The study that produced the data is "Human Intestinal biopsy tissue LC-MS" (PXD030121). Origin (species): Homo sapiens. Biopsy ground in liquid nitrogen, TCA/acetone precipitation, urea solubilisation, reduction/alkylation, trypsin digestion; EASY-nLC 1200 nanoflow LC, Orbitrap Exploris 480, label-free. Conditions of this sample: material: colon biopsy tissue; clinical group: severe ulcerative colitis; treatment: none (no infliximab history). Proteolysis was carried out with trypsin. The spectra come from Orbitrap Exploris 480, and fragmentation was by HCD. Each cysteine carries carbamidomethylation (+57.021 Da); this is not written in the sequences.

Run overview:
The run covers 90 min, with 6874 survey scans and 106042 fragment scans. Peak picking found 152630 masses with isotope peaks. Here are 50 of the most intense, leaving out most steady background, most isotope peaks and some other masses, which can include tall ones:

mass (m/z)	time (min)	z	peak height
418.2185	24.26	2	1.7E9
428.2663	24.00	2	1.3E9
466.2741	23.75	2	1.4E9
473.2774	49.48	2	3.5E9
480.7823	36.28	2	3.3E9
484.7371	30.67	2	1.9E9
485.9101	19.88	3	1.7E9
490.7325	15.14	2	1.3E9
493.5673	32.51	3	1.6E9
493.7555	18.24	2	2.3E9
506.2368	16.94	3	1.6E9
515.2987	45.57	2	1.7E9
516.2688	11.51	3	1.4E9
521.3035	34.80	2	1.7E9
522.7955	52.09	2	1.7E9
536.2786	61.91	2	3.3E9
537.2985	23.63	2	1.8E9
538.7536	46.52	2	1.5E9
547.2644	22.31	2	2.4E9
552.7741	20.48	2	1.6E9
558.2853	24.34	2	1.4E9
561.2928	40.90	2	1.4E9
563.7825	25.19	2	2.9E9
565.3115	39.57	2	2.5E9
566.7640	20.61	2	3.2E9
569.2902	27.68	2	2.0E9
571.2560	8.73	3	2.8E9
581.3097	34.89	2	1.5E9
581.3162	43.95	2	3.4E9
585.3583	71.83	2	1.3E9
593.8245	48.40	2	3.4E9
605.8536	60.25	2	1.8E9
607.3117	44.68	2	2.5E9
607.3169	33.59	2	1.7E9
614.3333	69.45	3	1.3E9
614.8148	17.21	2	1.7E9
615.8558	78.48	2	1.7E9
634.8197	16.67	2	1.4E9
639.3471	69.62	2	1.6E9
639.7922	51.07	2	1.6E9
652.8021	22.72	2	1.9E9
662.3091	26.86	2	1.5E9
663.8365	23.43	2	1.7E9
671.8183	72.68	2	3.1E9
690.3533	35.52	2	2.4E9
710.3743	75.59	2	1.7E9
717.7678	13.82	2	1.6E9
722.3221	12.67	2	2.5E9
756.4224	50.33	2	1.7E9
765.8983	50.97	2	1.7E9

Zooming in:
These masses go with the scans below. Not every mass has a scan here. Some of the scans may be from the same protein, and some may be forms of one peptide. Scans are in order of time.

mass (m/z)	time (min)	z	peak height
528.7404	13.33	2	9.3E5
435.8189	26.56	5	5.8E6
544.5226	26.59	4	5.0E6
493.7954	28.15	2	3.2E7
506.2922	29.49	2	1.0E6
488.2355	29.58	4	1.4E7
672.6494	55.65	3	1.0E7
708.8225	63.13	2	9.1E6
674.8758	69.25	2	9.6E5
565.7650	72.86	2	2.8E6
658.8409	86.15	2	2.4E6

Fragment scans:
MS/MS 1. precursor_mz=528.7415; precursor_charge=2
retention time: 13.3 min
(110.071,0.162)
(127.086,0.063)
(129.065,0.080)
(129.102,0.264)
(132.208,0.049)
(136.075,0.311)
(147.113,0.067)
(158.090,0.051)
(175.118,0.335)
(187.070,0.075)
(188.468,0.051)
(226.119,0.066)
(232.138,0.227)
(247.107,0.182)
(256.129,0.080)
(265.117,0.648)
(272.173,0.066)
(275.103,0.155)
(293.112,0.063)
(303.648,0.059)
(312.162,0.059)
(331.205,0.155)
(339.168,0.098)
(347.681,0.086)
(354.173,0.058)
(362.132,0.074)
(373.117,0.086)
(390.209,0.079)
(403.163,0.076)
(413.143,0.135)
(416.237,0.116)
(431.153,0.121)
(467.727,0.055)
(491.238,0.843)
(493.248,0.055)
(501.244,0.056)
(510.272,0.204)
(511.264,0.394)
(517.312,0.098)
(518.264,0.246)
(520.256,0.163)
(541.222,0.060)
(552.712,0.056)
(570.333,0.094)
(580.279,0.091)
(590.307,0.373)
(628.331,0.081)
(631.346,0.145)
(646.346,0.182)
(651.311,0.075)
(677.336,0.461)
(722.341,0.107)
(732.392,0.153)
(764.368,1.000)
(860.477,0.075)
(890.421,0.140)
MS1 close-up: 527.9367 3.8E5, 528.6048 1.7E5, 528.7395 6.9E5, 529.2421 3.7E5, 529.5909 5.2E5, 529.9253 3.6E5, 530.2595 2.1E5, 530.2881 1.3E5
Peak assignments: 175.12 is y1 | 232.14 is y2 | 331.21 is y3 | 491.24 is y4 | 590.31 is y5 | 677.34 is y6 | 339.17 is y6++ | 764.37 is y7 | 293.11 is b2 | 158.09 is y1-NH3 | 275.10 is b2-H2O | 362.13 is b3-H2O | 265.12 is a2 | 136.08 is imm. Y
Candidates, best first:
1) EYSSVCVGR (confident)
Protein: Rieske domain-containing protein (RFESD, Q8TAC1)

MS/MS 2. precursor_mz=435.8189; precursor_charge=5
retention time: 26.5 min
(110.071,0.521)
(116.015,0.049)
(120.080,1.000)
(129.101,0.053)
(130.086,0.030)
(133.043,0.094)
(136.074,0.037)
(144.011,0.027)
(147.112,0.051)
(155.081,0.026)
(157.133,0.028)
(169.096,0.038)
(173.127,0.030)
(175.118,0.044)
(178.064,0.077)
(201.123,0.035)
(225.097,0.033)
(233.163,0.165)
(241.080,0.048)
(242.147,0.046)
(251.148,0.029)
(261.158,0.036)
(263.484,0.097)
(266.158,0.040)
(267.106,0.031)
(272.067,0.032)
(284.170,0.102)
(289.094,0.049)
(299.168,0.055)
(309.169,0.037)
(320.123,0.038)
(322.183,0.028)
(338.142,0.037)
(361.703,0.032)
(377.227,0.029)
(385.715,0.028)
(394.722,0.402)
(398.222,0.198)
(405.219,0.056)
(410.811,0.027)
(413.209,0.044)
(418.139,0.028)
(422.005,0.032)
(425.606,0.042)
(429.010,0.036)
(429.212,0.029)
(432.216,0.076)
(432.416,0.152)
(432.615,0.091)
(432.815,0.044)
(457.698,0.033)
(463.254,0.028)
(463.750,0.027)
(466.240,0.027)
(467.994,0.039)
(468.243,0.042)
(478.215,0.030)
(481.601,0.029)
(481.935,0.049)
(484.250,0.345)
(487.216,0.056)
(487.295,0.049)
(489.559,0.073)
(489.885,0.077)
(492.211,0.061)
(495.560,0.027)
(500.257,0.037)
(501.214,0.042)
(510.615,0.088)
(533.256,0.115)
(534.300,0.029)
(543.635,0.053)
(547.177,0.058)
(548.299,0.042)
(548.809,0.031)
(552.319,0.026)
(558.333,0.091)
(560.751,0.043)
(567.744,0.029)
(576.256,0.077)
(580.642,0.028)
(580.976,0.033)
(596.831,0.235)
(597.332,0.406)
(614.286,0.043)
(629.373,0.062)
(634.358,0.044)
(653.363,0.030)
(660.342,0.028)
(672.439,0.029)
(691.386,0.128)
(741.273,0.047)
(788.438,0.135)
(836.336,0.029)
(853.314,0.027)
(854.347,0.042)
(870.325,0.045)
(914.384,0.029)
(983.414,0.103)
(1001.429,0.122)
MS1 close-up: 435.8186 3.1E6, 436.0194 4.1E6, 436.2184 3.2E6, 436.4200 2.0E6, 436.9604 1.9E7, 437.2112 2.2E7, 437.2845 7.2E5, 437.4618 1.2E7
Peak assignments: 147.11 is y1 | 634.36 is y5 | 691.39 is y6 | 788.44 is y7 | 394.72 is y7++ | 263.48 is y7+++ | 463.25 is y8++ | 309.17 is y8+++ | 548.30 is y10++ | 596.83 is y11++ | 398.22 is y11+++ | 653.36 is y12++ | 481.60 is y13+++ | 510.62 is y14+++ | 543.64 is y15+++ | 289.09 is b2 | 418.14 is b3 | 547.18 is b4 | 870.33 is b7 | 983.41 is b8 | 492.21 is b8++ | 576.26 is b10++ | 495.56 is b13+++ | 129.10 is y1-H2O | 130.09 is y1-NH3 | 385.72 is y7-H2O++ | 272.07 is b2-NH3 | 853.31 is b7-NH3 | 567.74 is b10-NH3++ | 133.04 is a1 | 432.22 is precursor-H2O^5 | 432.42 is precursor-NH3^5 | 155.08 is internal PG | 169.10 is internal PA | 225.10 is internal SH | 251.15 is internal HI | 405.22 is internal PAVH | 110.07 is imm. H | 120.08 is imm. F | 432.62 is precursor-NH3^5 13C | 432.82 is precursor-NH3^5 13C2 | 481.94 is y13+++ 13C
Candidates, best first:
1) CQEEVSHIPAVHPGSFRPK (confident)
Protein: HLA class II histocompatibility antigen gamma chain (CD74, P04233)

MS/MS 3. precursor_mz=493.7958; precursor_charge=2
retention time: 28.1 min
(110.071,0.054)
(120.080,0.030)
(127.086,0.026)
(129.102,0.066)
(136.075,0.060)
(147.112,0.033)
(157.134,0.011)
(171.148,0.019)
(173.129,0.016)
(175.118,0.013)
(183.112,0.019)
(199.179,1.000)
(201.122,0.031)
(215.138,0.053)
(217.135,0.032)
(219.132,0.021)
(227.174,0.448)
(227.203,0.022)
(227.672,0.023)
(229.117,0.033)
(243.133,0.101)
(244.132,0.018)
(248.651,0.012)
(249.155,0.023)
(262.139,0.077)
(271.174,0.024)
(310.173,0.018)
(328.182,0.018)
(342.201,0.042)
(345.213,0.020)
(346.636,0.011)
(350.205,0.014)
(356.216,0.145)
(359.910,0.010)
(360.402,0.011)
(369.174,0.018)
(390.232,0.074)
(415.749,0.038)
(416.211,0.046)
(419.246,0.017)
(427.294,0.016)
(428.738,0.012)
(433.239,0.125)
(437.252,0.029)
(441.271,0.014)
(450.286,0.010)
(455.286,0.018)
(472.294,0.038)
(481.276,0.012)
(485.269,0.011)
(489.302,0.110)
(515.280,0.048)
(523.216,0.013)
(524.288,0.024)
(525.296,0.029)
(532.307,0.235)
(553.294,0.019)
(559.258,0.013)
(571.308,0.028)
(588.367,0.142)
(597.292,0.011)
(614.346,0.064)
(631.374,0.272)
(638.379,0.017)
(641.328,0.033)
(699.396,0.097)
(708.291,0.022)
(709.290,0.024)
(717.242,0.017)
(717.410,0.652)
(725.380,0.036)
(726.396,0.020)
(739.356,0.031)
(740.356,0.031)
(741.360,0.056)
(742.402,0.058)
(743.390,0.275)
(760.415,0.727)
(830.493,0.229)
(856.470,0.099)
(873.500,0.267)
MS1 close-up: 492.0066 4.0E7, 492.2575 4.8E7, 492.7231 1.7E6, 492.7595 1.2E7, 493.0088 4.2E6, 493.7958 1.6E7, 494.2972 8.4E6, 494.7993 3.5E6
Peak assignments: 147.11 is y1 | 262.14 is y2 | 433.24 is y3 | 532.31 is y4 | 631.37 is y5 | 760.42 is y6 | 873.50 is y7 | 437.25 is y7++ | 227.17 is b2 | 356.22 is b3 | 455.29 is b4 | 129.10 is y1-H2O | 416.21 is y3-NH3 | 515.28 is y4-NH3 | 614.35 is y5-NH3 | 742.40 is y6-H2O | 743.39 is y6-NH3 | 856.47 is y7-NH3 | 428.74 is y7-NH3++ | 199.18 is a2 | 201.12 is internal EV-CO | 215.14 is internal LE-CO | 229.12 is internal EV | 243.13 is internal LE | 271.17 is internal VK(carb) | 310.17 is internal EVV-H2O | 328.18 is internal EVV | 342.20 is internal LEV | 441.27 is internal LEVV | 485.27 is internal VVK(carb)D
Candidates, best first:
1) ILEVVK(carb)DK (probable)
Protein: Cytochrome c oxidase subunit 5A, mitochondrial (COX5A, P20674)

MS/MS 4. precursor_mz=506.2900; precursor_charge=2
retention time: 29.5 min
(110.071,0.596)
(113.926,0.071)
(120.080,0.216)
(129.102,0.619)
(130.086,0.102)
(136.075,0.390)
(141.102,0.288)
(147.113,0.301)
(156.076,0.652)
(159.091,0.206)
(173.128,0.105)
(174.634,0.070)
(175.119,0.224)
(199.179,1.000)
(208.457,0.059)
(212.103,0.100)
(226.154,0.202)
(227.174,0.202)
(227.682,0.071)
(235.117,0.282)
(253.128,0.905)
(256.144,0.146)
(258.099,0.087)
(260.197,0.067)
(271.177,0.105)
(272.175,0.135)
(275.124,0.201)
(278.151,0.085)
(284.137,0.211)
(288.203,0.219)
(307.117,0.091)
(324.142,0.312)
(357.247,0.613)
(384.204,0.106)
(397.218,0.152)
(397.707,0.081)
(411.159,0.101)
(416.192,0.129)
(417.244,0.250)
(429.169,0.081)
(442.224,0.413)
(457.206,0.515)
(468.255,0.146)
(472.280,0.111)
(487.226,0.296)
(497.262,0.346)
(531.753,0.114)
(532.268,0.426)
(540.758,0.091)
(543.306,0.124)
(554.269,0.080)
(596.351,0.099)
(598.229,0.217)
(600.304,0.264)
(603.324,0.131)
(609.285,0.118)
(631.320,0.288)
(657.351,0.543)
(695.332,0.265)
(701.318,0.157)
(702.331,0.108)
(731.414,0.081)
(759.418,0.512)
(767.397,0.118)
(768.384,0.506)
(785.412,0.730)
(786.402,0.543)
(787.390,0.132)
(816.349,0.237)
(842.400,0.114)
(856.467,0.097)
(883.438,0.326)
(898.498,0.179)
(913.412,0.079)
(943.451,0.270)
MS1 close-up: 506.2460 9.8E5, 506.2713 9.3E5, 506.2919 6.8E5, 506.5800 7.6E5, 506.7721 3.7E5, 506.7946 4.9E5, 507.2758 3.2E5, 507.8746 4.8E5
Peak assignments: 147.11 is y1 | 260.20 is y2 | 357.25 is y3 | 472.28 is y4 | 543.31 is y5 | 657.35 is y6 | 785.41 is y7 | 898.50 is y8 | 227.17 is b2 | 129.10 is y1-H2O | 130.09 is y1-NH3 | 767.40 is y7-H2O | 768.38 is y7-NH3 | 384.20 is y7-H2O++ | 199.18 is a2 | 429.17 is internal QNAD
Candidates, best first:
1) LLQNADPLK (probable)
Protein: HLA class II histocompatibility antigen gamma chain (CD74, P04233)

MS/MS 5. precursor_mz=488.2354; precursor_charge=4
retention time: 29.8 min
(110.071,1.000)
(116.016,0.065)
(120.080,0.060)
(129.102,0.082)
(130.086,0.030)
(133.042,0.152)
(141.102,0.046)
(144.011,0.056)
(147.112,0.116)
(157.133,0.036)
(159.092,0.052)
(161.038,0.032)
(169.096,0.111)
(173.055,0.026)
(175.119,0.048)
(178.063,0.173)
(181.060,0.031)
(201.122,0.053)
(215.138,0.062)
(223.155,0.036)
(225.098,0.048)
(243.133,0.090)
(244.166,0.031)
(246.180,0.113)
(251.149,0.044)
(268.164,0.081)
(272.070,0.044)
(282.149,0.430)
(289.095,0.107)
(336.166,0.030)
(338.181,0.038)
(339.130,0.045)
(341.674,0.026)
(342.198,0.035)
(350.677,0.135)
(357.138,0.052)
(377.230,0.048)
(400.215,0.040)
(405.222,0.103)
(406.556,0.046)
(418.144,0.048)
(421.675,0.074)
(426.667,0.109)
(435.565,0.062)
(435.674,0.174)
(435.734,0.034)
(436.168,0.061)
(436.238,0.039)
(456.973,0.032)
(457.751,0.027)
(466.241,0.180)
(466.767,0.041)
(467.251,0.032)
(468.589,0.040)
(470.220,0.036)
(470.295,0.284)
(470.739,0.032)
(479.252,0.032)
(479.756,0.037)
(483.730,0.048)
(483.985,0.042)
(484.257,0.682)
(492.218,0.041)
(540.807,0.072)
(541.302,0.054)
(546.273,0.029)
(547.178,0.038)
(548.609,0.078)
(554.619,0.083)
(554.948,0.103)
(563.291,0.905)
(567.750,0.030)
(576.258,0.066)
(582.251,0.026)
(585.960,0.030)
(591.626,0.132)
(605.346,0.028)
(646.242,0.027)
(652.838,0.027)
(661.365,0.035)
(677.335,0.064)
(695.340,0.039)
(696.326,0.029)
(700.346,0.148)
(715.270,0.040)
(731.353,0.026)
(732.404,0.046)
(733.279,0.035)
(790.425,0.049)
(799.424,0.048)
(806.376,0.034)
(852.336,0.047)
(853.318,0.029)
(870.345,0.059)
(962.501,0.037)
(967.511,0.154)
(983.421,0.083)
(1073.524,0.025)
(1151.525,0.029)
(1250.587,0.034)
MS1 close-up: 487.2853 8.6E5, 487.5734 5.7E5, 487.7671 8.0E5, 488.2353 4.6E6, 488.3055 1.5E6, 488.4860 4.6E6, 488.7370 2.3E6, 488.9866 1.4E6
Relative to scan 2, this peptide measures about 225.15 Da lighter. Recurring here: that scan's b2, b3, b4, b7, b8, b8++ and b10++. Moved by the same mass, divided by the ion's charge: that scan's y6 to 466.24 (y4 here), y7 to 563.29 (y5 here), y7++ to 282.15 (y5++ here), y8++ to 350.68 (y6++ here), y10++ to 435.73 (y8++ here).
Peak assignments: 175.12 is y1 | 466.24 is y4 | 563.29 is y5 | 282.15 is y5++ | 700.35 is y6 | 350.68 is y6++ | 799.42 is y7 | 400.22 is y7++ | 435.73 is y8++ | 967.51 is y9 | 484.26 is y9++ | 540.81 is y10++ | 406.56 is y11+++ | 652.84 is y12++ | 435.57 is y12+++ | 468.59 is y13+++ | 554.62 is y15+++ | 289.10 is b2 | 418.14 is b3 | 547.18 is b4 | 646.24 is b5 | 733.28 is b6 | 870.35 is b7 | 435.67 is b7++ | 983.42 is b8 | 492.22 is b8++ | 1151.53 is b10 | 576.26 is b10++ | 1250.59 is b11 | 546.27 is y5-NH3 | 341.67 is y6-H2O++ | 272.07 is b2-NH3 | 715.27 is b6-H2O | 852.34 is b7-H2O | 853.32 is b7-NH3 | 426.67 is b7-H2O++ | 567.75 is b10-NH3++ | 806.38 is b15-NH3++ | 133.04 is a1 | 483.73 is precursor-H2O++++ | 483.99 is precursor-NH3++++ | 141.10 is internal PA-CO | 169.10 is internal PA | 223.16 is internal HI-CO | 225.10 is internal SH | 251.15 is internal HI | 268.16 is internal PAV | 338.18 is internal SHI | 405.22 is internal PAVH | 110.07 is imm. H | 120.08 is imm. F | 554.95 is y15+++ 13C
Candidates, best first:
1) CQEEVSHIPAVHPGSFR (confident)
Protein: HLA class II histocompatibility antigen gamma chain (CD74, P04233)

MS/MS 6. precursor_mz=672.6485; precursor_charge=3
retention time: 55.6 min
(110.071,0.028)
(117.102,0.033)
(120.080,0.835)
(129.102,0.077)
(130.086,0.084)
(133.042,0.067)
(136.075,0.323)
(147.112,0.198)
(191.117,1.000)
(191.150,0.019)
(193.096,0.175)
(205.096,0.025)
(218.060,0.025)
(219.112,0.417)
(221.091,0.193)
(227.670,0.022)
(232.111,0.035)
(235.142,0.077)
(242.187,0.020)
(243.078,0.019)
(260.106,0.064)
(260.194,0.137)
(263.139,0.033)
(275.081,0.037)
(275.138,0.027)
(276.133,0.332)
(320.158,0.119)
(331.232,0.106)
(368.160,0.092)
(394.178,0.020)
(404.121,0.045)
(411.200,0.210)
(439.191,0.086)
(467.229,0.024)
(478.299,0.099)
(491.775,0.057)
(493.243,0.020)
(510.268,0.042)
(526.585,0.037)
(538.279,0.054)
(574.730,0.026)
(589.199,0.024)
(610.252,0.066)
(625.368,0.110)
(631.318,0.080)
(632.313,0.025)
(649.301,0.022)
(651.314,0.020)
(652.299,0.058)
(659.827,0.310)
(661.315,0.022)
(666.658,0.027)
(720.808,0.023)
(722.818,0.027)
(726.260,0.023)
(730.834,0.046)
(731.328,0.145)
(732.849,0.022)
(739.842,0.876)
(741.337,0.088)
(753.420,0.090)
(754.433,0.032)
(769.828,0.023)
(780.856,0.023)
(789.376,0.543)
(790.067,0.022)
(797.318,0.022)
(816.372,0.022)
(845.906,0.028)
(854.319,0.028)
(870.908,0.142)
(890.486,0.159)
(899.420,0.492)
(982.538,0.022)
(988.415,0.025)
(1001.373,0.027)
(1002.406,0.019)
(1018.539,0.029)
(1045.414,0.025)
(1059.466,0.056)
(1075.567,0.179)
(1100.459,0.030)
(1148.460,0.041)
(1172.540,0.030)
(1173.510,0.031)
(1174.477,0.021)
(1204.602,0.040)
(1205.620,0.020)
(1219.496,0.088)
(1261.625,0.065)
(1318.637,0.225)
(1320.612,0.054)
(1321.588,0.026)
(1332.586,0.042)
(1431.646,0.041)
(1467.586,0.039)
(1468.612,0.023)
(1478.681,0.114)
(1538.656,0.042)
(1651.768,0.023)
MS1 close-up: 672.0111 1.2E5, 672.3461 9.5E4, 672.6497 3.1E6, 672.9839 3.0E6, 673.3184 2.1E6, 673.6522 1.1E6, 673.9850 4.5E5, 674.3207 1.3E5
Peak assignments: 147.11 is y1 | 260.19 is y2 | 331.23 is y3 | 478.30 is y4 | 625.37 is y5 | 753.42 is y6 | 890.49 is y7 | 1018.54 is y8 | 1075.57 is y9 | 538.28 is y9++ | 1204.60 is y10 | 1261.63 is y11 | 631.32 is y11++ | 1318.64 is y12 | 659.83 is y12++ | 1478.68 is y13 | 739.84 is y13++ | 789.38 is y14++ | 870.91 is y15++ | 899.42 is y16++ | 219.11 is b2 | 276.13 is b3 | 439.19 is b4 | 1538.66 is b14 | 769.83 is b14++ | 129.10 is y1-H2O | 130.09 is y1-NH3 | 242.19 is y2-H2O | 651.31 is y12-NH3++ | 730.83 is y13-H2O++ | 731.33 is y13-NH3++ | 780.86 is y14-NH3++ | 191.12 is a2 | 411.20 is a4 | 193.10 is internal GY-CO | 205.10 is internal FG | 218.06 is internal CG | 221.09 is internal GY | 232.11 is internal VC-CO | 235.14 is internal YV-CO | 260.11 is internal VC | 263.14 is internal YV | 275.08 is internal CGG | 320.16 is internal GYV | 368.16 is internal FGY | 404.12 is internal CGGE | 467.23 is internal FGYV | 110.07 is imm. H | 120.08 is imm. F | 133.04 is imm. C(cam) | 136.08 is imm. Y
Candidates, best first:
1) AFGYVCGGEGQHQFFAIK (confident)
Protein: Disabled homolog 2 (DAB2, P98082)

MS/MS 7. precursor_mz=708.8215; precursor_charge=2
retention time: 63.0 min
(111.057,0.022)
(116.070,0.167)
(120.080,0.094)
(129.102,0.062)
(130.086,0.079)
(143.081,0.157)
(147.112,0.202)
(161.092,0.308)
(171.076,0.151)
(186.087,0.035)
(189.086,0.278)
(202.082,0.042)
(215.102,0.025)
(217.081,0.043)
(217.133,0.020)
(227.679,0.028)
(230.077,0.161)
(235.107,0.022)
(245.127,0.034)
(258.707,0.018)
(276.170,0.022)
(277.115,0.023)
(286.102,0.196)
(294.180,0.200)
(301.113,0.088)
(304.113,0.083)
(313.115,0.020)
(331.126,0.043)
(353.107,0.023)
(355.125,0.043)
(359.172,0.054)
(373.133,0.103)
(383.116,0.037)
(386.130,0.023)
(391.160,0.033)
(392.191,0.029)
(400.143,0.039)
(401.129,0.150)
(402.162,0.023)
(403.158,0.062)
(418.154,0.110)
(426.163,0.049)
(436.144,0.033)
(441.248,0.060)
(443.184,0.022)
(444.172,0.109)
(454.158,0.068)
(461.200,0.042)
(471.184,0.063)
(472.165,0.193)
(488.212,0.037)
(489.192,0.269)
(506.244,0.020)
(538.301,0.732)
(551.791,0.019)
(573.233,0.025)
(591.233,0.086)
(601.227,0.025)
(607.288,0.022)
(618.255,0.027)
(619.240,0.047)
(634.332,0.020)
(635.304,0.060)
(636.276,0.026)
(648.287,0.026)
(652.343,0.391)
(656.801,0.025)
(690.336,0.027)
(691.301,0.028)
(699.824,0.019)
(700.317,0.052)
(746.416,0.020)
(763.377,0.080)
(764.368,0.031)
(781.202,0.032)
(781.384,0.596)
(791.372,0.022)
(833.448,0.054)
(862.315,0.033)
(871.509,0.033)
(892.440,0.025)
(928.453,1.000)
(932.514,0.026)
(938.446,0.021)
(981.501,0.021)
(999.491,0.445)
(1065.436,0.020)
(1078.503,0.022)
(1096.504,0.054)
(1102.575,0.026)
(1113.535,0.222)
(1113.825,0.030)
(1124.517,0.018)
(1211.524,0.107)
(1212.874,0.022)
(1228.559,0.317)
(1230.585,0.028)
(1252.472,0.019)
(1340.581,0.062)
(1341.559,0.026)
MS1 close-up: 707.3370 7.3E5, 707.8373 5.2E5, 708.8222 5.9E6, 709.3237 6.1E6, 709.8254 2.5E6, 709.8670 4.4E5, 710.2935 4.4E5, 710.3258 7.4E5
Peak assignments: 147.11 is y1 | 294.18 is y2 | 441.25 is y3 | 538.30 is y4 | 652.34 is y5 | 781.38 is y6 | 928.45 is y7 | 999.49 is y8 | 1113.54 is y9 | 1228.56 is y10 | 189.09 is b2 | 304.11 is b3 | 418.15 is b4 | 489.19 is b5 | 129.10 is y1-H2O | 130.09 is y1-NH3 | 276.17 is y2-H2O | 763.38 is y6-H2O | 1096.50 is y9-NH3 | 1211.52 is y10-NH3 | 171.08 is b2-H2O | 286.10 is b3-H2O | 400.14 is b4-H2O | 401.13 is b4-NH3 | 471.18 is b5-H2O | 472.17 is b5-NH3 | 618.26 is b6-H2O | 619.24 is b6-NH3 | 862.32 is b8-NH3 | 161.09 is a2 | 461.20 is a5 | 699.82 is precursor-H2O++ | 186.09 is internal NA | 202.08 is internal DN-CO | 217.08 is internal TD | 217.13 is internal PF-CO | 230.08 is internal DN | 245.13 is internal PF | 277.12 is internal FE | 301.11 is internal DNA | 313.12 is internal TDN-H2O | 331.13 is internal TDN | 359.17 is internal NPF | 391.16 is internal FEN | 402.16 is internal TDNA | 488.21 is internal FENP | 120.08 is imm. F
Candidates, best first:
1) STDNAFENPFFK (confident)
Protein: Disabled homolog 2 (DAB2, P98082)

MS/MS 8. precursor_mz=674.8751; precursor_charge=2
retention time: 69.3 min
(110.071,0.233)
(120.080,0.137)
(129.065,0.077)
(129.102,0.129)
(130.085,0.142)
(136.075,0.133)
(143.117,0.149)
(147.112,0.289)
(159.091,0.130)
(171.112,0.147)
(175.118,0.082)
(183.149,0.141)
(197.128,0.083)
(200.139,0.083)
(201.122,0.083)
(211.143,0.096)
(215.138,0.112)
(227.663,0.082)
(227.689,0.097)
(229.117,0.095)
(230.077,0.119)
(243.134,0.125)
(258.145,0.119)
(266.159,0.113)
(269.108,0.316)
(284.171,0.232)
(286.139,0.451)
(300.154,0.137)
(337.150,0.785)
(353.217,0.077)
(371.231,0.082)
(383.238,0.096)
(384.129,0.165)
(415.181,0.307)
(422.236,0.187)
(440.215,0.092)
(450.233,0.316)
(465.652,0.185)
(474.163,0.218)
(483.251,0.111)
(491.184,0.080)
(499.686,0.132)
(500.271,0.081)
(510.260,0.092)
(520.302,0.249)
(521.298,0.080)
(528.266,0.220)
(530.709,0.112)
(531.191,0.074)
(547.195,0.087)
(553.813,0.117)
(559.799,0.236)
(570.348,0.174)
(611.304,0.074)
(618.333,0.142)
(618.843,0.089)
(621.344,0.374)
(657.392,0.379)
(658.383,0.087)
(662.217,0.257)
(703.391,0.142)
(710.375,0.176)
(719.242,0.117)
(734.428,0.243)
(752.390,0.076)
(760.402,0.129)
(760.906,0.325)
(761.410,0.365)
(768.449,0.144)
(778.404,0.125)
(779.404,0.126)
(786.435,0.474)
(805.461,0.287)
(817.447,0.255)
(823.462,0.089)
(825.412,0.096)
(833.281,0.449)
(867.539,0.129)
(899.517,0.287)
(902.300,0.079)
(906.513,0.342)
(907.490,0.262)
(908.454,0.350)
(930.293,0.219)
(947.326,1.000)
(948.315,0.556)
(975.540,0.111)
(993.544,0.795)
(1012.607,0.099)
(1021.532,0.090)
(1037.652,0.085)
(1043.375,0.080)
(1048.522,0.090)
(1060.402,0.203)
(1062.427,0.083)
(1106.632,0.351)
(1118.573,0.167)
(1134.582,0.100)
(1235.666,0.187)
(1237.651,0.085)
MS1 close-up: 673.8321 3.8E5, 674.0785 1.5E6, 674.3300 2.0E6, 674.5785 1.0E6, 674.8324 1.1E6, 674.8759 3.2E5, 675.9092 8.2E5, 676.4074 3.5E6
Peak assignments: 147.11 is y1 | 284.17 is y2 | 383.24 is y3 | 520.30 is y4 | 621.34 is y5 | 734.43 is y6 | 805.46 is y7 | 906.51 is y8 | 993.54 is y9 | 1106.63 is y10 | 553.81 is y10++ | 1235.67 is y11 | 618.33 is y11++ | 243.13 is b2 | 129.10 is y1-H2O | 130.09 is y1-NH3 | 266.16 is y2-H2O | 975.54 is y9-H2O | 215.14 is a2 | 110.07 is imm. H
Candidates, best first:
1) LELSTAITHVHK (probable)
Protein: Multiple coagulation factor deficiency protein 2 (MCFD2, Q8NI22)

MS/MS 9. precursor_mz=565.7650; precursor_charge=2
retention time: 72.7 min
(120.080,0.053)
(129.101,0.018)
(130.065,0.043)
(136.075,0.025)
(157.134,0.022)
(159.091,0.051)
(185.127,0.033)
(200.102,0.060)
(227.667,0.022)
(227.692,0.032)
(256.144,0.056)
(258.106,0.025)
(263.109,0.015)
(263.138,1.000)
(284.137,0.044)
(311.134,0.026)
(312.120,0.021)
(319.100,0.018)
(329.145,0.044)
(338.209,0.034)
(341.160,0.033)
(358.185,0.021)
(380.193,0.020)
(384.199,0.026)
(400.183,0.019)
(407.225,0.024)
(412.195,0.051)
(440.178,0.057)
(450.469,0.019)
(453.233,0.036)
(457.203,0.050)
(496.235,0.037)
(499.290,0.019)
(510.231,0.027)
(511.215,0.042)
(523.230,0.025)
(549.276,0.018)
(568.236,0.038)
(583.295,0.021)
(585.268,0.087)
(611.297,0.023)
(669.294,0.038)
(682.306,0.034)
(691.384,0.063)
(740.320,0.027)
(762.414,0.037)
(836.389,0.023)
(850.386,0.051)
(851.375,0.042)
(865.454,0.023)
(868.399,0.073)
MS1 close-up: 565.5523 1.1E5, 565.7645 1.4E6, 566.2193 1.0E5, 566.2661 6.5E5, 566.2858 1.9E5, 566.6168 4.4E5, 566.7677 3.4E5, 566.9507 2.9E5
Peak assignments: 263.14 is y2 | 258.11 is b2 | 329.15 is b3 | 457.20 is b4 | 585.27 is b6 | 682.31 is b7 | 868.40 is b8 | 311.13 is b3-H2O | 312.12 is b3-NH3 | 440.18 is b4-NH3 | 510.23 is b5-H2O | 511.22 is b5-NH3 | 568.24 is b6-NH3 | 850.39 is b8-H2O | 851.38 is b8-NH3 | 200.10 is internal AQ | 256.14 is internal PW-CO | 284.14 is internal PW | 341.16 is internal GPW | 400.18 is internal EAQA | 412.20 is internal AGPW | 120.08 is imm. F | 159.09 is imm. W
Candidates, best first:
1) QEAQAGPWPF (confident)
Protein: Disabled homolog 2 (DAB2, P98082)

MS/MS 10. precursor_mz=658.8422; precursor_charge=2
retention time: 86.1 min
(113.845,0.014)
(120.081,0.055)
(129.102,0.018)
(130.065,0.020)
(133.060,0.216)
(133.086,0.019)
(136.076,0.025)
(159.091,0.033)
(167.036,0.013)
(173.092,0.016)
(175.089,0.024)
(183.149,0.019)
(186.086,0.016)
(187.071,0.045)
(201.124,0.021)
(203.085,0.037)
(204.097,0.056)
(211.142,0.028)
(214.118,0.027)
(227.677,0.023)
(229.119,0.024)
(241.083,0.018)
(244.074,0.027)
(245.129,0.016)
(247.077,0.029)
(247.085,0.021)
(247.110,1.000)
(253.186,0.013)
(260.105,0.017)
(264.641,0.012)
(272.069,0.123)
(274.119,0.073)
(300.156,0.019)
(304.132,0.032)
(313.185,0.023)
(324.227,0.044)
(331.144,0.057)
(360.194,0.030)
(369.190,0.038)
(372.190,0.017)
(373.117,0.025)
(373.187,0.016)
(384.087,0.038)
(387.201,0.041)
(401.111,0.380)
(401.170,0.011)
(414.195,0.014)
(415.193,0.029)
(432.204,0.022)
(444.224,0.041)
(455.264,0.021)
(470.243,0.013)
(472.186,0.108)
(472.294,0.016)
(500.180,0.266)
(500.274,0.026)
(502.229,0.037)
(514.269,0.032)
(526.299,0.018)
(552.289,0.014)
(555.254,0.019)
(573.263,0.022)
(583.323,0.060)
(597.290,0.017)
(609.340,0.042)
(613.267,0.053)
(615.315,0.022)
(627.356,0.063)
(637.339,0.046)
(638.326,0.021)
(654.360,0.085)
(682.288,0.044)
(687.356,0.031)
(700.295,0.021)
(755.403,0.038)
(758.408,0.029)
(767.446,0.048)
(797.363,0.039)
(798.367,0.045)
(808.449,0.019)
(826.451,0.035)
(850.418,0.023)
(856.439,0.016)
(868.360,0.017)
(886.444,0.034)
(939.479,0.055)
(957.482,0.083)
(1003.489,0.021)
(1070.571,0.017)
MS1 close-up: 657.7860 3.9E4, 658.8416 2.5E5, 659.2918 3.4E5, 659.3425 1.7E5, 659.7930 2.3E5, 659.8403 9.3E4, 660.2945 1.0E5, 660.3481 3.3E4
Peak assignments: 247.11 is y2 | 360.19 is y3 | 203.09 is b2 | 304.13 is b3 | 514.27 is b5 | 627.36 is b6 | 886.44 is b8 | 957.48 is b9 | 1070.57 is b10 | 609.34 is b6-H2O | 939.48 is b9-H2O | 175.09 is a2 | 313.19 is internal QAL | 324.23 is internal PLL | 331.14 is internal MQA | 373.19 is internal LMQ | 444.22 is internal LMQA | 455.26 is internal PLLM | 583.32 is internal PLLMQ | 654.36 is internal PLLMQA
Candidates, best first:
1) MATPLLMQALPM (confident)
Protein: HLA class II histocompatibility antigen gamma chain (CD74, P04233)

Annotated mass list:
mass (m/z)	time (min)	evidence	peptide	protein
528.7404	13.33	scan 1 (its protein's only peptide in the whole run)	EYSSVCVGR	RFESD (rests on one peptide)
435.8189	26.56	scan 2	CQEEVSHIPAVHPGSFRPK	CD74
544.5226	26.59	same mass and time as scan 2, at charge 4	CQEEVSHIPAVHPGSFRPK	CD74
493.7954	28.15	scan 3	ILEVVK(carb)DK	COX5A
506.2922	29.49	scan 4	LLQNADPLK	CD74
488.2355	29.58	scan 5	CQEEVSHIPAVHPGSFR	CD74
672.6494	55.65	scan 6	AFGYVCGGEGQHQFFAIK	DAB2
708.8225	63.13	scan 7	STDNAFENPFFK	DAB2
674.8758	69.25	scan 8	LELSTAITHVHK	MCFD2
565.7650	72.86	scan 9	QEAQAGPWPF	DAB2
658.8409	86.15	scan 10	MATPLLMQALPM	CD74

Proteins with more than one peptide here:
- Scans 2, 4, 5 and 10: 4 peptides of HLA class II histocompatibility antigen gamma chain (CD74, P04233). These scans cover residues 109-120, 145-153 and 213-231 of its 296 residues.
- Scans 6, 7 and 9: 3 peptides of Disabled homolog 2 (DAB2, P98082). These scans cover residues 133-150, 357-366 and 729-740 of its 770 residues.